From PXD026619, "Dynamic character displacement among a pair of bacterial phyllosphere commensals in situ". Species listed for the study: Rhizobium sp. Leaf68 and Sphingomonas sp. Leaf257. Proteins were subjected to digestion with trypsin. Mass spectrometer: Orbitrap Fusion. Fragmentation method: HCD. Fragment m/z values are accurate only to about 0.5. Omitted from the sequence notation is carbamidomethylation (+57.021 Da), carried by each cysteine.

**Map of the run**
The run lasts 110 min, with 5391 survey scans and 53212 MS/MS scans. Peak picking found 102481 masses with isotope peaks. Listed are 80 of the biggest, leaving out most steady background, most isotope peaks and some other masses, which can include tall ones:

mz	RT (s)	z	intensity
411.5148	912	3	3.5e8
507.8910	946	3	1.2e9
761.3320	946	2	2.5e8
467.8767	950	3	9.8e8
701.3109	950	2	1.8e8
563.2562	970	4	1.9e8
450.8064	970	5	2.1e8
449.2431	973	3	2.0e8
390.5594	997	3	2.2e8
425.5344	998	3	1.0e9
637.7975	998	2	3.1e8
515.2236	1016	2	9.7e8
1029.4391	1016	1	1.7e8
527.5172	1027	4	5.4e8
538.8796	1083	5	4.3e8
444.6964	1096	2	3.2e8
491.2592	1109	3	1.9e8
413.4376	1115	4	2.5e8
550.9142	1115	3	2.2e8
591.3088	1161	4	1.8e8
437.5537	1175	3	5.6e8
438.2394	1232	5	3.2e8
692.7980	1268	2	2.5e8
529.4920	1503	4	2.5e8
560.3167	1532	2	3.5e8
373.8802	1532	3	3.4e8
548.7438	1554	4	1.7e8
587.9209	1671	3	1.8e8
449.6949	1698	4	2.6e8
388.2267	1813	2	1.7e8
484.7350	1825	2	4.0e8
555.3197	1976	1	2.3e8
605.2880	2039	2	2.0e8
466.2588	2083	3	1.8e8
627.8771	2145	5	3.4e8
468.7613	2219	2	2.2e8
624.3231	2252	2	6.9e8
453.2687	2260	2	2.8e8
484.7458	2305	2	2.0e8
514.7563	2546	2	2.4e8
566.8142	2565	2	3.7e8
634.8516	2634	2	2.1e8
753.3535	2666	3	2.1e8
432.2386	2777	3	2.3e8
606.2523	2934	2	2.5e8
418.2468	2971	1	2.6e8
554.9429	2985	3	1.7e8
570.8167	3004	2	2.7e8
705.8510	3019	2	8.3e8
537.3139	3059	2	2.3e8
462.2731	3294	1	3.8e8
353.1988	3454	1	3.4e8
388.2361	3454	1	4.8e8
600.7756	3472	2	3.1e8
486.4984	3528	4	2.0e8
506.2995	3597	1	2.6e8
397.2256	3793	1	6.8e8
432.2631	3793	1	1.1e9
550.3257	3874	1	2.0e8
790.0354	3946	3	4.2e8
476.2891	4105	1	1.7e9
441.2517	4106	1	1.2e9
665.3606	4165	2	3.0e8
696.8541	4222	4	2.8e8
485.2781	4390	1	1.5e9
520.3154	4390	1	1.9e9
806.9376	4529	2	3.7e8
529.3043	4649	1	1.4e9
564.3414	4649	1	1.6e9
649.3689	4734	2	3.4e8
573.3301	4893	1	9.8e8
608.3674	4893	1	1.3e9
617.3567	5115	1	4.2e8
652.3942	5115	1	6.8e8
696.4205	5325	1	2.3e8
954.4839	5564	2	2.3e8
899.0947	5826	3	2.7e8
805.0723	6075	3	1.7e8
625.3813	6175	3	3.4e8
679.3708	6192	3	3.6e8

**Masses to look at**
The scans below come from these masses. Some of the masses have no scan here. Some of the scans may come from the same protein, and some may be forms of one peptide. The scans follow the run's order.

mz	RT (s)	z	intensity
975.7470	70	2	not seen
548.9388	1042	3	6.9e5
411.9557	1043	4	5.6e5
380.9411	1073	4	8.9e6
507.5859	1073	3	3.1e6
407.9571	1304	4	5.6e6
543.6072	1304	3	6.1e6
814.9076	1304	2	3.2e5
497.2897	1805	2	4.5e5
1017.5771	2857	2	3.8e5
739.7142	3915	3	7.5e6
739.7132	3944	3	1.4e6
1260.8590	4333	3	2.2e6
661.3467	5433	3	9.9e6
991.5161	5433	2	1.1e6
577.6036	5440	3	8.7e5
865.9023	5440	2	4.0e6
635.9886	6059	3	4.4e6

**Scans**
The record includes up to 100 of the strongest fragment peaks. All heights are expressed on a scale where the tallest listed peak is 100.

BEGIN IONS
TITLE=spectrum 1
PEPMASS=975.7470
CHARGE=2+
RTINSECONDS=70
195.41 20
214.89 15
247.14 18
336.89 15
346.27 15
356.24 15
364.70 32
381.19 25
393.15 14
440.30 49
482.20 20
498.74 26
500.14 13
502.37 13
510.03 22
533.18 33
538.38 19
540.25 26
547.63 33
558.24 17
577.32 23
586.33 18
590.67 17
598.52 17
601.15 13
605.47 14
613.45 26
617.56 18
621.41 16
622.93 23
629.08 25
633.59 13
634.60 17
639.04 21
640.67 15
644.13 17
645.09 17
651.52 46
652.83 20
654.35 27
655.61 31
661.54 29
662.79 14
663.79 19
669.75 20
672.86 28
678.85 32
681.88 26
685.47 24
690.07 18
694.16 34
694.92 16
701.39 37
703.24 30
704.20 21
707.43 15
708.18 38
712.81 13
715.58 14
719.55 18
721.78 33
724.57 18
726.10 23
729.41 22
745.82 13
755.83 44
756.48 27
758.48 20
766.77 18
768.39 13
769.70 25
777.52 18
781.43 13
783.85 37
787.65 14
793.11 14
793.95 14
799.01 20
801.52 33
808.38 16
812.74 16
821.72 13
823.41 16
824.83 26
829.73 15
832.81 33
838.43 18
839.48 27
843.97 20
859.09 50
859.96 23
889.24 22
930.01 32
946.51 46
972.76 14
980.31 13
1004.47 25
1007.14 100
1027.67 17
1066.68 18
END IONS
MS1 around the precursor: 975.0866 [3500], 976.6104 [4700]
Labelled peaks: none made
Assignment: no peptide assigned

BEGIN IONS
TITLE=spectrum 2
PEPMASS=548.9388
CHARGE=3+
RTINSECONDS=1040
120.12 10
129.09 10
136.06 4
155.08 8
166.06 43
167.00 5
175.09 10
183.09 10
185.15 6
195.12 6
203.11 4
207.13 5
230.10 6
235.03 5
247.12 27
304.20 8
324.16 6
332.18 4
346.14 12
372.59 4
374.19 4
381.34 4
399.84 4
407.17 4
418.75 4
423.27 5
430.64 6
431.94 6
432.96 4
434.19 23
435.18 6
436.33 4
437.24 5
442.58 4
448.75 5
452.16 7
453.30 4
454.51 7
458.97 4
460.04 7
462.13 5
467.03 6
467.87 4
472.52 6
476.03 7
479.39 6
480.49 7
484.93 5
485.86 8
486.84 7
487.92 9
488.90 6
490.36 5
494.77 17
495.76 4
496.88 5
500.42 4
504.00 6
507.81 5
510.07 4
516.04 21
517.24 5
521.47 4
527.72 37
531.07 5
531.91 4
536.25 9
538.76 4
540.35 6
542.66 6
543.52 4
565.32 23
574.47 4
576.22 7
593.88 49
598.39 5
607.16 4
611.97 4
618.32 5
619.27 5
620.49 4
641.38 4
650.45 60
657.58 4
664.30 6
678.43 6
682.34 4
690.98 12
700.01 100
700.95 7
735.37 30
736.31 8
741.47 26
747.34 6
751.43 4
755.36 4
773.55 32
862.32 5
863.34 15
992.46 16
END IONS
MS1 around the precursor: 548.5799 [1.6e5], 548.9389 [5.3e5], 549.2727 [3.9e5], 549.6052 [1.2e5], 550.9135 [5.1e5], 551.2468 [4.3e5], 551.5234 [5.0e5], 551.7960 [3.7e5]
Labelled peaks:
mz,ion
175.09,y1
434.19,y4
735.37,y7
863.34,y8
992.46,y9
565.32,y10^2+
593.88,y11^2+
650.45,y12^2+
700.01,y13^2+
773.55,y14^2+
516.04,y14^3+
247.12,b2
346.14,b3
304.20,b8^3+
487.92,y9-H2O^2+
690.98,y13-H2O^2+
435.18,y4 13C
736.31,y7 13C
Assignment: VM[Oxidation]VLGHEKGEDTASR (near certain, 99%)

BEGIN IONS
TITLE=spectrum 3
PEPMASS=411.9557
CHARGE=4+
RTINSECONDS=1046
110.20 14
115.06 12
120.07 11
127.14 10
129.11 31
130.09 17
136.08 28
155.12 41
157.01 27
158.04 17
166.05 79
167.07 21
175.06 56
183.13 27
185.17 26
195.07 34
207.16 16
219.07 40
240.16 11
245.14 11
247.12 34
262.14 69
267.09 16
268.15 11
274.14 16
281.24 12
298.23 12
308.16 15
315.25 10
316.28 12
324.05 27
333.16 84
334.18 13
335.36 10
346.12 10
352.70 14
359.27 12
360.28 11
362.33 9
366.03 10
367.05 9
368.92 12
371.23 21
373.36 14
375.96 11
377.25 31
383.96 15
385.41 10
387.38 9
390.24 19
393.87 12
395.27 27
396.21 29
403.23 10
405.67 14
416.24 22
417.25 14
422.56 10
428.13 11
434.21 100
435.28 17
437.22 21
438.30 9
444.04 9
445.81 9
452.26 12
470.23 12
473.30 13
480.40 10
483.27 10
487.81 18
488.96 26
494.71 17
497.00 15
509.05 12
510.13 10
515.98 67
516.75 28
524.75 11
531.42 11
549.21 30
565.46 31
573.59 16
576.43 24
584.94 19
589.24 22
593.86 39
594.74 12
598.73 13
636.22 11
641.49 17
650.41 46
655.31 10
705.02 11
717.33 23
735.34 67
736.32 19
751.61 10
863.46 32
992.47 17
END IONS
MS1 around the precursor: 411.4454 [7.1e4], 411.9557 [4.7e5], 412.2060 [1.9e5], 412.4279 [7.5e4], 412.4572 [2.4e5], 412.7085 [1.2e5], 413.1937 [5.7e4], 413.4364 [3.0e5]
Same neutral mass as scan 2, in a different charge state and at about the same time. Shared peaks include that scan's y4, y7, y8, y9, y10^2+, y11^2+, y12^2+ and y14^3+.
Labelled peaks:
mz,ion
175.06,y1
262.14,y2
333.16,y3
434.21,y4
549.21,y5
735.34,y7
863.46,y8
992.47,y9
497.00,y9^2+
565.46,y10^2+
377.25,y10^3+
593.86,y11^2+
650.41,y12^2+
515.98,y14^3+
247.12,b2
346.12,b3
245.14,y2-NH3
416.24,y4-H2O
219.07,a2
110.20,imm(H)
435.28,y4 13C
736.32,y7 13C
Assignment: VM[Oxidation]VLGHEKGEDTASR (near certain, 99%)

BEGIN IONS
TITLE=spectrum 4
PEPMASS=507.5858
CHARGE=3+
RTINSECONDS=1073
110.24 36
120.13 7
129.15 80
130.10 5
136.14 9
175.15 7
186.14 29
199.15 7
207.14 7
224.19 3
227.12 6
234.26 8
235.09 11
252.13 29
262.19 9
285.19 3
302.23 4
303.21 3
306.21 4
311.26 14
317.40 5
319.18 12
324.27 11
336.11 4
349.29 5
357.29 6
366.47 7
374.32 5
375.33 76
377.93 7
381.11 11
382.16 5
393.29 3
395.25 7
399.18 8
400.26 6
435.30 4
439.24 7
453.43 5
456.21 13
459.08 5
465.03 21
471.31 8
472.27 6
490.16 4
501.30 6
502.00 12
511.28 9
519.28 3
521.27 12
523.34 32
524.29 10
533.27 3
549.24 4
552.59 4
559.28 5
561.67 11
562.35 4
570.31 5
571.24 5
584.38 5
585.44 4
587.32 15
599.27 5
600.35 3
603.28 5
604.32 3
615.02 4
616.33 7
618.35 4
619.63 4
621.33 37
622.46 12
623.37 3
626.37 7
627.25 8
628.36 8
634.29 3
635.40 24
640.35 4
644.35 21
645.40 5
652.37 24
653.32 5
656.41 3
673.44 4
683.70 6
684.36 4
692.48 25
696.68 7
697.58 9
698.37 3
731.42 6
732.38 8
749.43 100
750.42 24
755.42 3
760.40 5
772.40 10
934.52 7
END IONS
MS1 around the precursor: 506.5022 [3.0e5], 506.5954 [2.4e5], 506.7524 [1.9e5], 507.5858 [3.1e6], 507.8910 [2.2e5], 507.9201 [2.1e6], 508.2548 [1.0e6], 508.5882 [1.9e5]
Labelled peaks:
mz,ion
523.34,y4
262.19,y4^2+
652.37,y5
749.43,y6
375.33,y6^2+
934.52,y8
533.27,y9^2+
561.67,y10^2+
635.40,y11^2+
692.48,y12^2+
252.13,b2
399.18,b3
456.21,b4
587.32,b5
644.35,b6
772.40,b7
129.15,y1-H2O
732.38,y6-NH3
235.09,b2-NH3
381.11,b3-H2O
224.19,a2
502.00,parent-H2O^3+
110.24,imm(H)
120.13,imm(F)
136.14,imm(Y)
524.29,y4 13C
645.40,b6 13C
653.32,y5 13C
750.42,y6 13C
Assignment: HNFGMGKPEGYRK (near certain, 99%)

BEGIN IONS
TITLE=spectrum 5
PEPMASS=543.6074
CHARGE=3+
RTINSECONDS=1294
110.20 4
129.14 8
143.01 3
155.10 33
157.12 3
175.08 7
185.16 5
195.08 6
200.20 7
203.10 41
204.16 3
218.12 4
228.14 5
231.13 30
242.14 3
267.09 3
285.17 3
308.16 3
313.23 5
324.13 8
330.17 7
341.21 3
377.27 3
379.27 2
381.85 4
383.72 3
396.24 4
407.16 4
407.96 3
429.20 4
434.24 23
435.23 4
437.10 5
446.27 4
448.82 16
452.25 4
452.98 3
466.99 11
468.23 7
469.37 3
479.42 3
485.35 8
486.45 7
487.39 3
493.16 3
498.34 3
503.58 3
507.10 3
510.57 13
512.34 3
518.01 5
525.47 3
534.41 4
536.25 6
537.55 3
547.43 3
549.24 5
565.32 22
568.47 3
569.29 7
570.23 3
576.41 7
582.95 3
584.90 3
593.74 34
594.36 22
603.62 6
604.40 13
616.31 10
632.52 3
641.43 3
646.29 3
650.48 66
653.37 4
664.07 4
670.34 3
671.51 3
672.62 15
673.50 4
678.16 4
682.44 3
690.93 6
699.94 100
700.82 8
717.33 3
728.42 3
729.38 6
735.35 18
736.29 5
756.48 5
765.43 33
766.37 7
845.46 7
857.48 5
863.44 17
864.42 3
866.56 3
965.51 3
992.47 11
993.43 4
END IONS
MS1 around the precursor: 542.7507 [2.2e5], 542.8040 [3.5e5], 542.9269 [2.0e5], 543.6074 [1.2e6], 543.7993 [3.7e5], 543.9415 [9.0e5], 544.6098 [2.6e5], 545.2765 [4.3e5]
Relative to scan 3, the neutral mass is about 15.99 Da lighter. Recurring here: scan 3's y4, y5, y7, y8, y9, y10^2+, y11^2+ and y12^2+. Moved by the same mass, divided by the ion's charge: that scan's b2 to 231.13, b3 to 330.17, y14^3+ to 510.57.
Labelled peaks:
mz,ion
175.08,y1
434.24,y4
549.24,y5
735.35,y7
863.44,y8
992.47,y9
565.32,y10^2+
593.74,y11^2+
650.48,y12^2+
699.94,y13^2+
466.99,y13^3+
765.43,y14^2+
510.57,y14^3+
231.13,b2
330.17,b3
203.10,a2
435.23,y4 13C
736.29,y7 13C
864.42,y8 13C
993.43,y9 13C
Assignment: VMVLGHEKGEDTASR (near certain, 99%)

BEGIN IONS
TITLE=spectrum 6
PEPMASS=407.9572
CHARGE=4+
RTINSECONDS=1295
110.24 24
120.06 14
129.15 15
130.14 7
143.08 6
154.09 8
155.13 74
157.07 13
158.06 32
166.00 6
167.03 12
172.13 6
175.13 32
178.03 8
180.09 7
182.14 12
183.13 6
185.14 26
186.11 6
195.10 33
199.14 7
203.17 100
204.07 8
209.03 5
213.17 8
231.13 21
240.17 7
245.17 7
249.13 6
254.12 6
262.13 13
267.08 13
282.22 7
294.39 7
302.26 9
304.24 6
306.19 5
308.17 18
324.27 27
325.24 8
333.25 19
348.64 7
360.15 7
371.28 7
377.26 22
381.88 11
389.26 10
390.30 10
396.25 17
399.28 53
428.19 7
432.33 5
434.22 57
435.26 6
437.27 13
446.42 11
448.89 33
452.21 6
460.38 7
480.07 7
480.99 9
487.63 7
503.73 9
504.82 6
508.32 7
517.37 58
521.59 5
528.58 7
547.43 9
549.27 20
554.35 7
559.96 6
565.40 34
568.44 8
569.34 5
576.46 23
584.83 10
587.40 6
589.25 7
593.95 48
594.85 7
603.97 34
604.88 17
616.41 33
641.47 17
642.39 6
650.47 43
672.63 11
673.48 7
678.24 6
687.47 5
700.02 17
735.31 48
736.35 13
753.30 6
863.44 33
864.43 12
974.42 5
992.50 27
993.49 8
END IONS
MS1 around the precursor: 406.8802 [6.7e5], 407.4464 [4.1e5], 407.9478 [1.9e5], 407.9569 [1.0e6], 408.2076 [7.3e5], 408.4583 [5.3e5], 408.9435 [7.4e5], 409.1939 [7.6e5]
The same neutral mass as scan 5, in a different charge state and at about the same time. Shared peaks include scan 5's y5, y7, y8, y9, y10^2+, y11^2+, y12^2+ and y13^2+.
Labelled peaks:
mz,ion
175.13,y1
262.13,y2
333.25,y3
434.22,y4
549.27,y5
678.24,y6
735.31,y7
863.44,y8
432.33,y8^2+
992.50,y9
565.40,y10^2+
377.26,y10^3+
593.95,y11^2+
396.25,y11^3+
650.47,y12^2+
700.02,y13^2+
231.13,b2
399.28,b11^3+
158.06,y1-NH3
245.17,y2-NH3
974.42,y9-H2O
584.83,y11-H2O^2+
641.47,y12-H2O^2+
203.17,a2
302.26,a3
435.26,y4 13C
736.35,y7 13C
864.43,y8 13C
993.49,y9 13C
Assignment: VMVLGHEKGEDTASR (near certain, 99%)

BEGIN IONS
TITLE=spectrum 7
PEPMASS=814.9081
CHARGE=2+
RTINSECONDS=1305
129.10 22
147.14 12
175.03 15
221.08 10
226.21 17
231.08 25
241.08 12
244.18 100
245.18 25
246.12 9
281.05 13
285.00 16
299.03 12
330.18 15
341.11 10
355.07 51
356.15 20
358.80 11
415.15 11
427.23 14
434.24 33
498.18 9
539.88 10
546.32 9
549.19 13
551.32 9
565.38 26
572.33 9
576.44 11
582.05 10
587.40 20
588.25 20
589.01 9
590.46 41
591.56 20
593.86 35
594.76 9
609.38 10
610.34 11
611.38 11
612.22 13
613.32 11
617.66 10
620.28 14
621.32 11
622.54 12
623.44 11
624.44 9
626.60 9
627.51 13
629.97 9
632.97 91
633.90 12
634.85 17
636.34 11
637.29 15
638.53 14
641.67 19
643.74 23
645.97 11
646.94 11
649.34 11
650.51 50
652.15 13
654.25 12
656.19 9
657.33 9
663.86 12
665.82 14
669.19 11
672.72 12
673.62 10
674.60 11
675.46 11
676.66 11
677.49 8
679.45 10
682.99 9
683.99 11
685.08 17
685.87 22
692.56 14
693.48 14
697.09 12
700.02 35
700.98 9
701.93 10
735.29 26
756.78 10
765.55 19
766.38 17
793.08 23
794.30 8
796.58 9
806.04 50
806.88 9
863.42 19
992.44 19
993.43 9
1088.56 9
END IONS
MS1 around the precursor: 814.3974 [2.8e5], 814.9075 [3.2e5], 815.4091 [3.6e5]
Same neutral mass as scan 5, at another charge and at about the same time. Shared peaks include that scan's y5, y7, y8, y9, y10^2+, y11^2+, y12^2+ and y13^2+.
Labelled peaks:
mz,ion
175.03,y1
434.24,y4
549.19,y5
735.29,y7
863.42,y8
992.44,y9
565.38,y10^2+
593.86,y11^2+
650.51,y12^2+
700.02,y13^2+
231.08,b2
330.18,b3
637.29,b6
609.38,a6
806.04,parent-H2O^2+
993.43,y9 13C
Assignment: VMVLGHEKGEDTASR (near certain, 99%)

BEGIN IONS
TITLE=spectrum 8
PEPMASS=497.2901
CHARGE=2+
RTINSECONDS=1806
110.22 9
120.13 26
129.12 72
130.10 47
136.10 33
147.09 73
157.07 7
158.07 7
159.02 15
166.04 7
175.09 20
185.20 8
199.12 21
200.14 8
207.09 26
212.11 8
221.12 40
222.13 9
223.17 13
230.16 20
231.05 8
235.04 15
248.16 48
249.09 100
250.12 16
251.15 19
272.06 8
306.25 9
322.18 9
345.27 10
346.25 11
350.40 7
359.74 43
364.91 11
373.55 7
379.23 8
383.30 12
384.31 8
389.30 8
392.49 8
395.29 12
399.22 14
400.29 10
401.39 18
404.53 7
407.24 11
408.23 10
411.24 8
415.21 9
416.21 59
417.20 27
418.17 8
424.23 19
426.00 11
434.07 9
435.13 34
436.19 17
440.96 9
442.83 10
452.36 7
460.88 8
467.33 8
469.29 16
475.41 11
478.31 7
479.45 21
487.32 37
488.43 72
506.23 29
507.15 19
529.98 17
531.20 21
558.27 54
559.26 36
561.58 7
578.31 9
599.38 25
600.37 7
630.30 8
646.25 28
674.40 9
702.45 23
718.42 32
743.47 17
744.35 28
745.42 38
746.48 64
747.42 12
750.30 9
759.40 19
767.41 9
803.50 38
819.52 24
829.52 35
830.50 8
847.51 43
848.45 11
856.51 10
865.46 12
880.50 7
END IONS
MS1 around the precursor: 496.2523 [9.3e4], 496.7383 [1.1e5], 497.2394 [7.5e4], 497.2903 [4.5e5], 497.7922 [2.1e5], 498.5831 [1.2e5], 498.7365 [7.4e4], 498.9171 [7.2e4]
Labelled peaks:
mz,ion
147.09,y1
248.16,y2
395.29,y3
767.41,y6
880.50,y7
440.96,y7^2+
383.30,b3
599.38,b5
746.48,b6
847.51,b7
129.12,y1-H2O
478.31,y4-H2O
829.52,b7-H2O
199.12,a2
488.43,parent-H2O^2+
120.13,imm(F)
600.37,b5 13C
747.42,b6 13C
848.45,b7 13C
Assignment: LLRDTFTK (very likely, 95%)

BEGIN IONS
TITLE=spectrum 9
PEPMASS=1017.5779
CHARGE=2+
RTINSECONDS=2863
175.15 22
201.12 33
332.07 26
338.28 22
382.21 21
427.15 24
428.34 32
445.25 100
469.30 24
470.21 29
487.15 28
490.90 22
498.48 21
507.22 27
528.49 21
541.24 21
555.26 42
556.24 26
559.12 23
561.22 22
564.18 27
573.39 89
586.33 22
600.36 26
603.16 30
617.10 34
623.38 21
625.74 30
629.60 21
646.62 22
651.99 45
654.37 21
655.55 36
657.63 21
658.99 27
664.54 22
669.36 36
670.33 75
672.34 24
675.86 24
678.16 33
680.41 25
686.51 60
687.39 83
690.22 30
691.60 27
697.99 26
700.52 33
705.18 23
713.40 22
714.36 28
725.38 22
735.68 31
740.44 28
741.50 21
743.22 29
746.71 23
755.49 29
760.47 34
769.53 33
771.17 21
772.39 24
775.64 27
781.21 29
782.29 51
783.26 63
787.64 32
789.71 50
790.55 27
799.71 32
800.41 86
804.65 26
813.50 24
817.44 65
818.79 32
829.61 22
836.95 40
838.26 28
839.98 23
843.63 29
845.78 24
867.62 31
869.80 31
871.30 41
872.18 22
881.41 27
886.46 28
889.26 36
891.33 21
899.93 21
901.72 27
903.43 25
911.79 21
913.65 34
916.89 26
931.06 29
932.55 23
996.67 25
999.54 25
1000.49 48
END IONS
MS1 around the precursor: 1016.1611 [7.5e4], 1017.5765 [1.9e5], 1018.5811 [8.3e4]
Labelled peaks: none made
Assignment: unassigned

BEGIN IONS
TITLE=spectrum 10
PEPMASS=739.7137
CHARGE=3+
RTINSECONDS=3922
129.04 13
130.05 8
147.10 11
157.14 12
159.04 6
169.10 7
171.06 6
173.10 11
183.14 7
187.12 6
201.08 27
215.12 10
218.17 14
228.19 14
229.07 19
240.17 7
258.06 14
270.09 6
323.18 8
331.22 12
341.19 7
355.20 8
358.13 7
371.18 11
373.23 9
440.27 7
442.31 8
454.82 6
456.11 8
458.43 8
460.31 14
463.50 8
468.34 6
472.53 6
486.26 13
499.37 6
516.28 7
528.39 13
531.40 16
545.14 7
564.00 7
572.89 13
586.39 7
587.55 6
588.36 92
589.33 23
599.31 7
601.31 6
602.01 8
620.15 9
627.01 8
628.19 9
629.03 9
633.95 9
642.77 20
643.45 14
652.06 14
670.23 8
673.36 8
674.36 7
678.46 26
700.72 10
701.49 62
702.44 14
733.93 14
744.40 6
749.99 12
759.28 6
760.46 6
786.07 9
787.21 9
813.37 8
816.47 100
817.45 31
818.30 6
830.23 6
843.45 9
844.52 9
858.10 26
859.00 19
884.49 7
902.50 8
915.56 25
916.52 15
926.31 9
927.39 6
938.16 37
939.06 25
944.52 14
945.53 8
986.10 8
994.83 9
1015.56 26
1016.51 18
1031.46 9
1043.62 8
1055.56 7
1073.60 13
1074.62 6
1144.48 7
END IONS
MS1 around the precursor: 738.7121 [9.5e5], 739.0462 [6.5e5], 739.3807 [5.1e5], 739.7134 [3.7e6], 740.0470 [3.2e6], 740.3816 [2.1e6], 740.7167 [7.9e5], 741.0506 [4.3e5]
Labelled peaks:
mz,ion
147.10,y1
218.17,y2
331.22,y3
460.31,y4
531.40,y5
588.36,y6
701.49,y7
816.47,y8
915.56,y9
458.43,y9^2+
1073.60,y11
229.07,b2
358.13,b3
843.45,b7
944.52,b8
1015.56,b9
1144.48,b10
572.89,b10^2+
601.31,b11^2+
652.06,b12^2+
442.31,y4-H2O
1055.56,y11-H2O
749.99,b14-H2O^2+
201.08,a2 or y2-NH3
733.93,parent-H2O^3+
589.33,y6 13C
702.44,y7 13C
817.45,y8 13C
945.53,b8 13C
1074.62,y11 13C
Assignment: IDELRDTTAEGTVDIGAEIAK (near certain, 99%)

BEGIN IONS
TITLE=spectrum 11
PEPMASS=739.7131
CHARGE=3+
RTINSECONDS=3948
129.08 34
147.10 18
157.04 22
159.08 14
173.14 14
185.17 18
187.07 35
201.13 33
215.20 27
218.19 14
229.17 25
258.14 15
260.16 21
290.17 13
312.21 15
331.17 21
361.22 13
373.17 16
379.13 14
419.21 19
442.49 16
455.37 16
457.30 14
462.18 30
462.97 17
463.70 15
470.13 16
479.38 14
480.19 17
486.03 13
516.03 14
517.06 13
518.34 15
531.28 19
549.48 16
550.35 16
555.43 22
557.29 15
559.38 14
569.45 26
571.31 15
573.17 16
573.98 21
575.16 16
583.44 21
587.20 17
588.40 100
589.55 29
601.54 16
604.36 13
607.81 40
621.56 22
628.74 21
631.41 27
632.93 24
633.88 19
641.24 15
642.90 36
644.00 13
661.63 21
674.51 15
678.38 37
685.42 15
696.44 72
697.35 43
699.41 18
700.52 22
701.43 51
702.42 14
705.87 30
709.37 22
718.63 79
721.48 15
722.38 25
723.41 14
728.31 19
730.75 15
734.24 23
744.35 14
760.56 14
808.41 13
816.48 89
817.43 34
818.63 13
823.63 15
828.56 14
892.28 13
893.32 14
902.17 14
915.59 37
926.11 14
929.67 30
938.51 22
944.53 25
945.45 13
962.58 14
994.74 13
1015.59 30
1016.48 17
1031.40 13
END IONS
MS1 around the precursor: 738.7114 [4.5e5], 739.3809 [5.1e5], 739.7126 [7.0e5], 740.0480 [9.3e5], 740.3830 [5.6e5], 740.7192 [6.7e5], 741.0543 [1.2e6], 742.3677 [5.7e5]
The same precursor as scan 10 and at about the same time. Shared peaks include that scan's b11^2+, y1, y2, y5, y6, y7, y8 and y9.
Labelled peaks:
mz,ion
147.10,y1
218.19,y2
531.28,y5
588.40,y6
701.43,y7
816.48,y8
915.59,y9
229.17,b2
944.53,b8
1015.59,b9
601.54,b11^2+
129.08,y1-H2O
642.90,b12-H2O^2+
201.13,a2
589.55,y6 13C
702.42,y7 13C
817.43,y8 13C
945.45,b8 13C
1016.48,b9 13C
Assignment: IDELRDTTAEGTVDIGAEIAK (near certain, 99%)

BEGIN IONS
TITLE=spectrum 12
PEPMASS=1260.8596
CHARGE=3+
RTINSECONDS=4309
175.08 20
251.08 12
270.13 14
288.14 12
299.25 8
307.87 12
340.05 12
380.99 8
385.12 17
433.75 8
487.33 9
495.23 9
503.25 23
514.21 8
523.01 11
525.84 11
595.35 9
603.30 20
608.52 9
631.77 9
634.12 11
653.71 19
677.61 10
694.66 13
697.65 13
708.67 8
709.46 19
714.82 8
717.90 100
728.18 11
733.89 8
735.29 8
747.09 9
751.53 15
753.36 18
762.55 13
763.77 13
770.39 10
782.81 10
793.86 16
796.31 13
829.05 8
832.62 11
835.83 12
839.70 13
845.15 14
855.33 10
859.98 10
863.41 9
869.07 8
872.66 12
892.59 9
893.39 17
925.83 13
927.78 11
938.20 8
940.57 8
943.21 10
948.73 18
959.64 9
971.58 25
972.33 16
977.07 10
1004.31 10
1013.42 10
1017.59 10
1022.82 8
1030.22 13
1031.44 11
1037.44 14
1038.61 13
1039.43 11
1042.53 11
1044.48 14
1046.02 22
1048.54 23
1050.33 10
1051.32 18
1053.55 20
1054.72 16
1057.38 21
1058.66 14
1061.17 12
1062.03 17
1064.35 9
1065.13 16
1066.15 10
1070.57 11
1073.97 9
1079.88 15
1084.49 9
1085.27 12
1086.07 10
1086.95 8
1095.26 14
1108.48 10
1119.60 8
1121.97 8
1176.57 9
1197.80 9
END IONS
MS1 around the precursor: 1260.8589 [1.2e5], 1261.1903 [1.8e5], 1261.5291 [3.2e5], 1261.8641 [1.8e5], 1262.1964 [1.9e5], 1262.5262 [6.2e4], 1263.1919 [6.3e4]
Labelled peaks: none made
Assignment: not identified

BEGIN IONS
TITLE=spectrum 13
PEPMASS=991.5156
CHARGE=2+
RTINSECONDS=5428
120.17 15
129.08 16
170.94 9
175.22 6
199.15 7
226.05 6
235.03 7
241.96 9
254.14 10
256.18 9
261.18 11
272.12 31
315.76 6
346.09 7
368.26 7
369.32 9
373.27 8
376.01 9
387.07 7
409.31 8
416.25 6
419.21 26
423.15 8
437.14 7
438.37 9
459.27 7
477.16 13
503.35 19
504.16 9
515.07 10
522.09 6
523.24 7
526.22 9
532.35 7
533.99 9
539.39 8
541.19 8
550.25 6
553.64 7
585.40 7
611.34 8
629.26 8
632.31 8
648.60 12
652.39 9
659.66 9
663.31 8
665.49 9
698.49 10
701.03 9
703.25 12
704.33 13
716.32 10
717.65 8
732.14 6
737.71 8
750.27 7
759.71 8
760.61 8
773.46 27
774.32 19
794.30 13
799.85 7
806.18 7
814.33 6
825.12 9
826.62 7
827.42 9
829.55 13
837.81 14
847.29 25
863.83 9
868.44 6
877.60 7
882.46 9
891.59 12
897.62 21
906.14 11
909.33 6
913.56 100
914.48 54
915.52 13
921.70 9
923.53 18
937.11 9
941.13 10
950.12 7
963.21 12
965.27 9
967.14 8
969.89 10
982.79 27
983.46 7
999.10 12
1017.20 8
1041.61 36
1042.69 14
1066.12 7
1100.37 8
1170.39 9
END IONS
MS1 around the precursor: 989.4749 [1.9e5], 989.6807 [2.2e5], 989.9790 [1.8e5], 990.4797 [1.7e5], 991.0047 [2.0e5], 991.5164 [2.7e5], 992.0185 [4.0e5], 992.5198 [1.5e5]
Labelled peaks:
mz,ion
175.22,y1
503.35,y4
632.31,y5
703.25,y6
913.56,y8
1041.61,y9
659.66,y11^2+
773.46,y13^2+
897.62,y15^2+
437.14,b4
550.25,b5
665.49,b6
373.27,y3-NH3
272.12,b3-H2O
419.21,b4-H2O
532.35,b5-H2O
794.30,b7-H2O
923.53,b8-H2O
409.31,a4
982.79,parent-H2O^2+
120.17,imm(F)
914.48,y8 13C
1042.69,y9 13C
Assignment: STTFLDFEKPIAELQSR (near certain, 99%)

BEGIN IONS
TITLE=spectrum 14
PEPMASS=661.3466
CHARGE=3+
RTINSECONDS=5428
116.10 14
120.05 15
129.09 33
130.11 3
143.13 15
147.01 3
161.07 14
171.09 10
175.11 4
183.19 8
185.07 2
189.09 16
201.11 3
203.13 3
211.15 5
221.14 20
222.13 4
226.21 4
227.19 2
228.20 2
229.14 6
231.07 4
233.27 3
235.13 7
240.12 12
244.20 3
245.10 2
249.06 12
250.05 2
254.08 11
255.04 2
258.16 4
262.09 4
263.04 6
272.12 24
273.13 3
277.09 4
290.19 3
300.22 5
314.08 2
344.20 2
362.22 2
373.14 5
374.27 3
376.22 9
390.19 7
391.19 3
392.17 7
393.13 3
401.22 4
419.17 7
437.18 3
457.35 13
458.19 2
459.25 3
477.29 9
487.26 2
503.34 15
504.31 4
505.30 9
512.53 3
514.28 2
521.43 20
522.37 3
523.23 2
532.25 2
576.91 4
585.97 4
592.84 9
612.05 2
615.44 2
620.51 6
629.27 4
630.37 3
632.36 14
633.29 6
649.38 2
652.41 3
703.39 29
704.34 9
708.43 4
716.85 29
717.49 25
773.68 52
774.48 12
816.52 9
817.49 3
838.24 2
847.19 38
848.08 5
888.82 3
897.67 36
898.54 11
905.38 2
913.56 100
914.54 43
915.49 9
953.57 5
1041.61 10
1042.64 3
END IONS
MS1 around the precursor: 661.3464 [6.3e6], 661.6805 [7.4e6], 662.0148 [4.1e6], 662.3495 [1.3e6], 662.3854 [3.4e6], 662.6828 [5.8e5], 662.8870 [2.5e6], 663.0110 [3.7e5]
Same neutral mass as scan 13, in a different charge state and at about the same time. Recurring here: scan 13's y1, y4, y5, y6, y8, y9, y13^2+ and y15^2+.
Labelled peaks:
mz,ion
175.11,y1
390.19,y3
503.34,y4
632.36,y5
703.39,y6
816.52,y7
913.56,y8
457.35,y8^2+
1041.61,y9
521.43,y9^2+
585.97,y10^2+
716.85,y12^2+
773.68,y13^2+
847.19,y14^2+
897.67,y15^2+
189.09,b2
290.19,b3
437.18,b4
244.20,y2-H2O
171.09,b2-H2O
272.12,b3-H2O
419.17,b4-H2O
532.25,b5-H2O
161.07,a2
120.05,imm(F)
504.31,y4 13C
633.29,y5 13C
704.34,y6 13C
817.49,y7 13C
914.54,y8 13C
1042.64,y9 13C
Assignment: STTFLDFEKPIAELQSR (near certain, 99%)

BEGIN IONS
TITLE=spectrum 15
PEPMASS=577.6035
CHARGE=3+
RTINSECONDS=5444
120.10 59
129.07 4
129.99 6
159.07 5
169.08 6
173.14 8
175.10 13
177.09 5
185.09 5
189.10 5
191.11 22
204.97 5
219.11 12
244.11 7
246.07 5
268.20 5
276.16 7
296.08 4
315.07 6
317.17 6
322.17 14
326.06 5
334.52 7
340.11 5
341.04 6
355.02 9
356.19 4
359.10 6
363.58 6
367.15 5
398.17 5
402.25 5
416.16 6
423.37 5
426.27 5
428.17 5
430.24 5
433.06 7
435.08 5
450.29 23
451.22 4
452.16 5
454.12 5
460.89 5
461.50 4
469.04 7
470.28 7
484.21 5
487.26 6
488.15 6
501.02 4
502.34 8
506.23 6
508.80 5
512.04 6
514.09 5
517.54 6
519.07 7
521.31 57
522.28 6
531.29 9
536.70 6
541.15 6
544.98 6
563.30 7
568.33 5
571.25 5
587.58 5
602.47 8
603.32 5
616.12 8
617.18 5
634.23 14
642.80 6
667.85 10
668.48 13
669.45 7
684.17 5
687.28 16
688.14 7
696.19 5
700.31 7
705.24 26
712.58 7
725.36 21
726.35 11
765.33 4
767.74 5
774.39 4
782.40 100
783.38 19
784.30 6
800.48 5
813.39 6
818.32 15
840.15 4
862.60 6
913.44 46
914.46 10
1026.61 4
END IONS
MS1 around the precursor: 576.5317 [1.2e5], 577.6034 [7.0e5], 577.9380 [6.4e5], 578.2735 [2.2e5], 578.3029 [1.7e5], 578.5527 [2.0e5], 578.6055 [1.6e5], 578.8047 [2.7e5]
Labelled peaks:
mz,ion
175.10,y1
322.17,y2
450.29,y3
521.31,y4
668.48,y5
725.36,y6
782.40,y7
913.44,y8
1026.61,y9
219.11,b2
276.16,b3
506.23,b5
634.23,b6
705.24,b7
818.32,b8
687.28,b7-H2O
191.11,a2
120.10,imm(F)
451.22,y3 13C
522.28,y4 13C
669.45,y5 13C
688.14,b7-H2O 13C
726.35,y6 13C
783.38,y7 13C
914.46,y8 13C
Assignment: AFGDDQAIMGGFAQFR (near certain, 99%)

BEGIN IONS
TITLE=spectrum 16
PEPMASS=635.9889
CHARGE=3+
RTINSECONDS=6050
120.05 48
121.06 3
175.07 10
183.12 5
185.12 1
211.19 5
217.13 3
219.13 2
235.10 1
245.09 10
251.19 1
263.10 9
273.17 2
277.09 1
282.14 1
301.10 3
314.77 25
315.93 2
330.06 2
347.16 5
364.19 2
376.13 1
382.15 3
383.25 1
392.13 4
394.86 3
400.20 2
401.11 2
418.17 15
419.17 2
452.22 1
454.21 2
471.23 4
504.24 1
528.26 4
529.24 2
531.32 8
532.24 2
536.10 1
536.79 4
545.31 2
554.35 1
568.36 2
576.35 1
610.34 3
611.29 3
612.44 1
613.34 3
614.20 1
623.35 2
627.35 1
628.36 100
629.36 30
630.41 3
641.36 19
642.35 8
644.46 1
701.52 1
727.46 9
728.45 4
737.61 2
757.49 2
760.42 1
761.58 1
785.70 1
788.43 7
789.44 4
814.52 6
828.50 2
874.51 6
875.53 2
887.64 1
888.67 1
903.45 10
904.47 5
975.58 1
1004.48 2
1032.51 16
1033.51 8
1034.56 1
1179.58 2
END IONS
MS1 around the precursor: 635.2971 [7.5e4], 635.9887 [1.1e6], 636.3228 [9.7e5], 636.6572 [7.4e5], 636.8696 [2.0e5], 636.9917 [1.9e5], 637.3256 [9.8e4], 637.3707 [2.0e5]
Labelled peaks:
mz,ion
175.07,y1
347.16,y3
418.17,y4
531.32,y5
628.36,y6
314.77,y6^2+
727.46,y7
364.19,y7^2+
874.51,y8
301.10,b2
471.23,b4
528.26,b5
641.36,b6
788.43,b7
394.86,b7^2+
903.45,b8
1032.51,b9
1179.58,b10
610.34,y6-H2O
382.15,b3-H2O
613.34,a6
120.05,imm(F)
419.17,y4 13C
529.24,b5 13C
532.24,y5 13C
629.36,y6 13C
642.35,b6 13C
728.45,y7 13C
789.44,b7 13C
875.53,y8 13C
904.47,b8 13C
1033.51,b9 13C
Assignment: HYVAGLFDEFVPLAGDR (near certain, 99%)

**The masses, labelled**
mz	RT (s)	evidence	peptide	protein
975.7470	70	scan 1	unknown	-
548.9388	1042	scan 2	VM[Oxidation]VLGHEKGEDTASR	accA
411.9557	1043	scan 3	VM[Oxidation]VLGHEKGEDTASR	accA
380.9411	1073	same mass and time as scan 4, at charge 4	HNFGMGKPEGYRK	accA
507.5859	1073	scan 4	HNFGMGKPEGYRK	accA
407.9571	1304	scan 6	VMVLGHEKGEDTASR	accA
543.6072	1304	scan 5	VMVLGHEKGEDTASR	accA
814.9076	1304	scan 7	VMVLGHEKGEDTASR	accA
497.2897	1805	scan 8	LLRDTFTK	accA
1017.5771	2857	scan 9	unknown	-
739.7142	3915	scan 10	IDELRDTTAEGTVDIGAEIAK	accA
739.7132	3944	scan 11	IDELRDTTAEGTVDIGAEIAK	accA
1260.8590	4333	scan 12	unknown	-
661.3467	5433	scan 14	STTFLDFEKPIAELQSR	accA
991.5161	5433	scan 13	STTFLDFEKPIAELQSR	accA
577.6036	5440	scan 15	AFGDDQAIMGGFAQFR	accA
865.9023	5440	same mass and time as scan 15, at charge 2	AFGDDQAIMGGFAQFR	accA
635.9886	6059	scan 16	HYVAGLFDEFVPLAGDR	accA

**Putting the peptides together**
- Scans 2, 3, 4, 5, 6, 7, 8, 10, 11, 13, 14, 15 and 16: 7 peptides of Acetyl-coenzyme A carboxylase carboxyl transferase subunit alpha (accA, A0ABU5LLX7, Sphingomonas sanguinis). These scans cover residues 2-39, 47-54, 74-106, 110-124 and 127-139 of its 316 residues.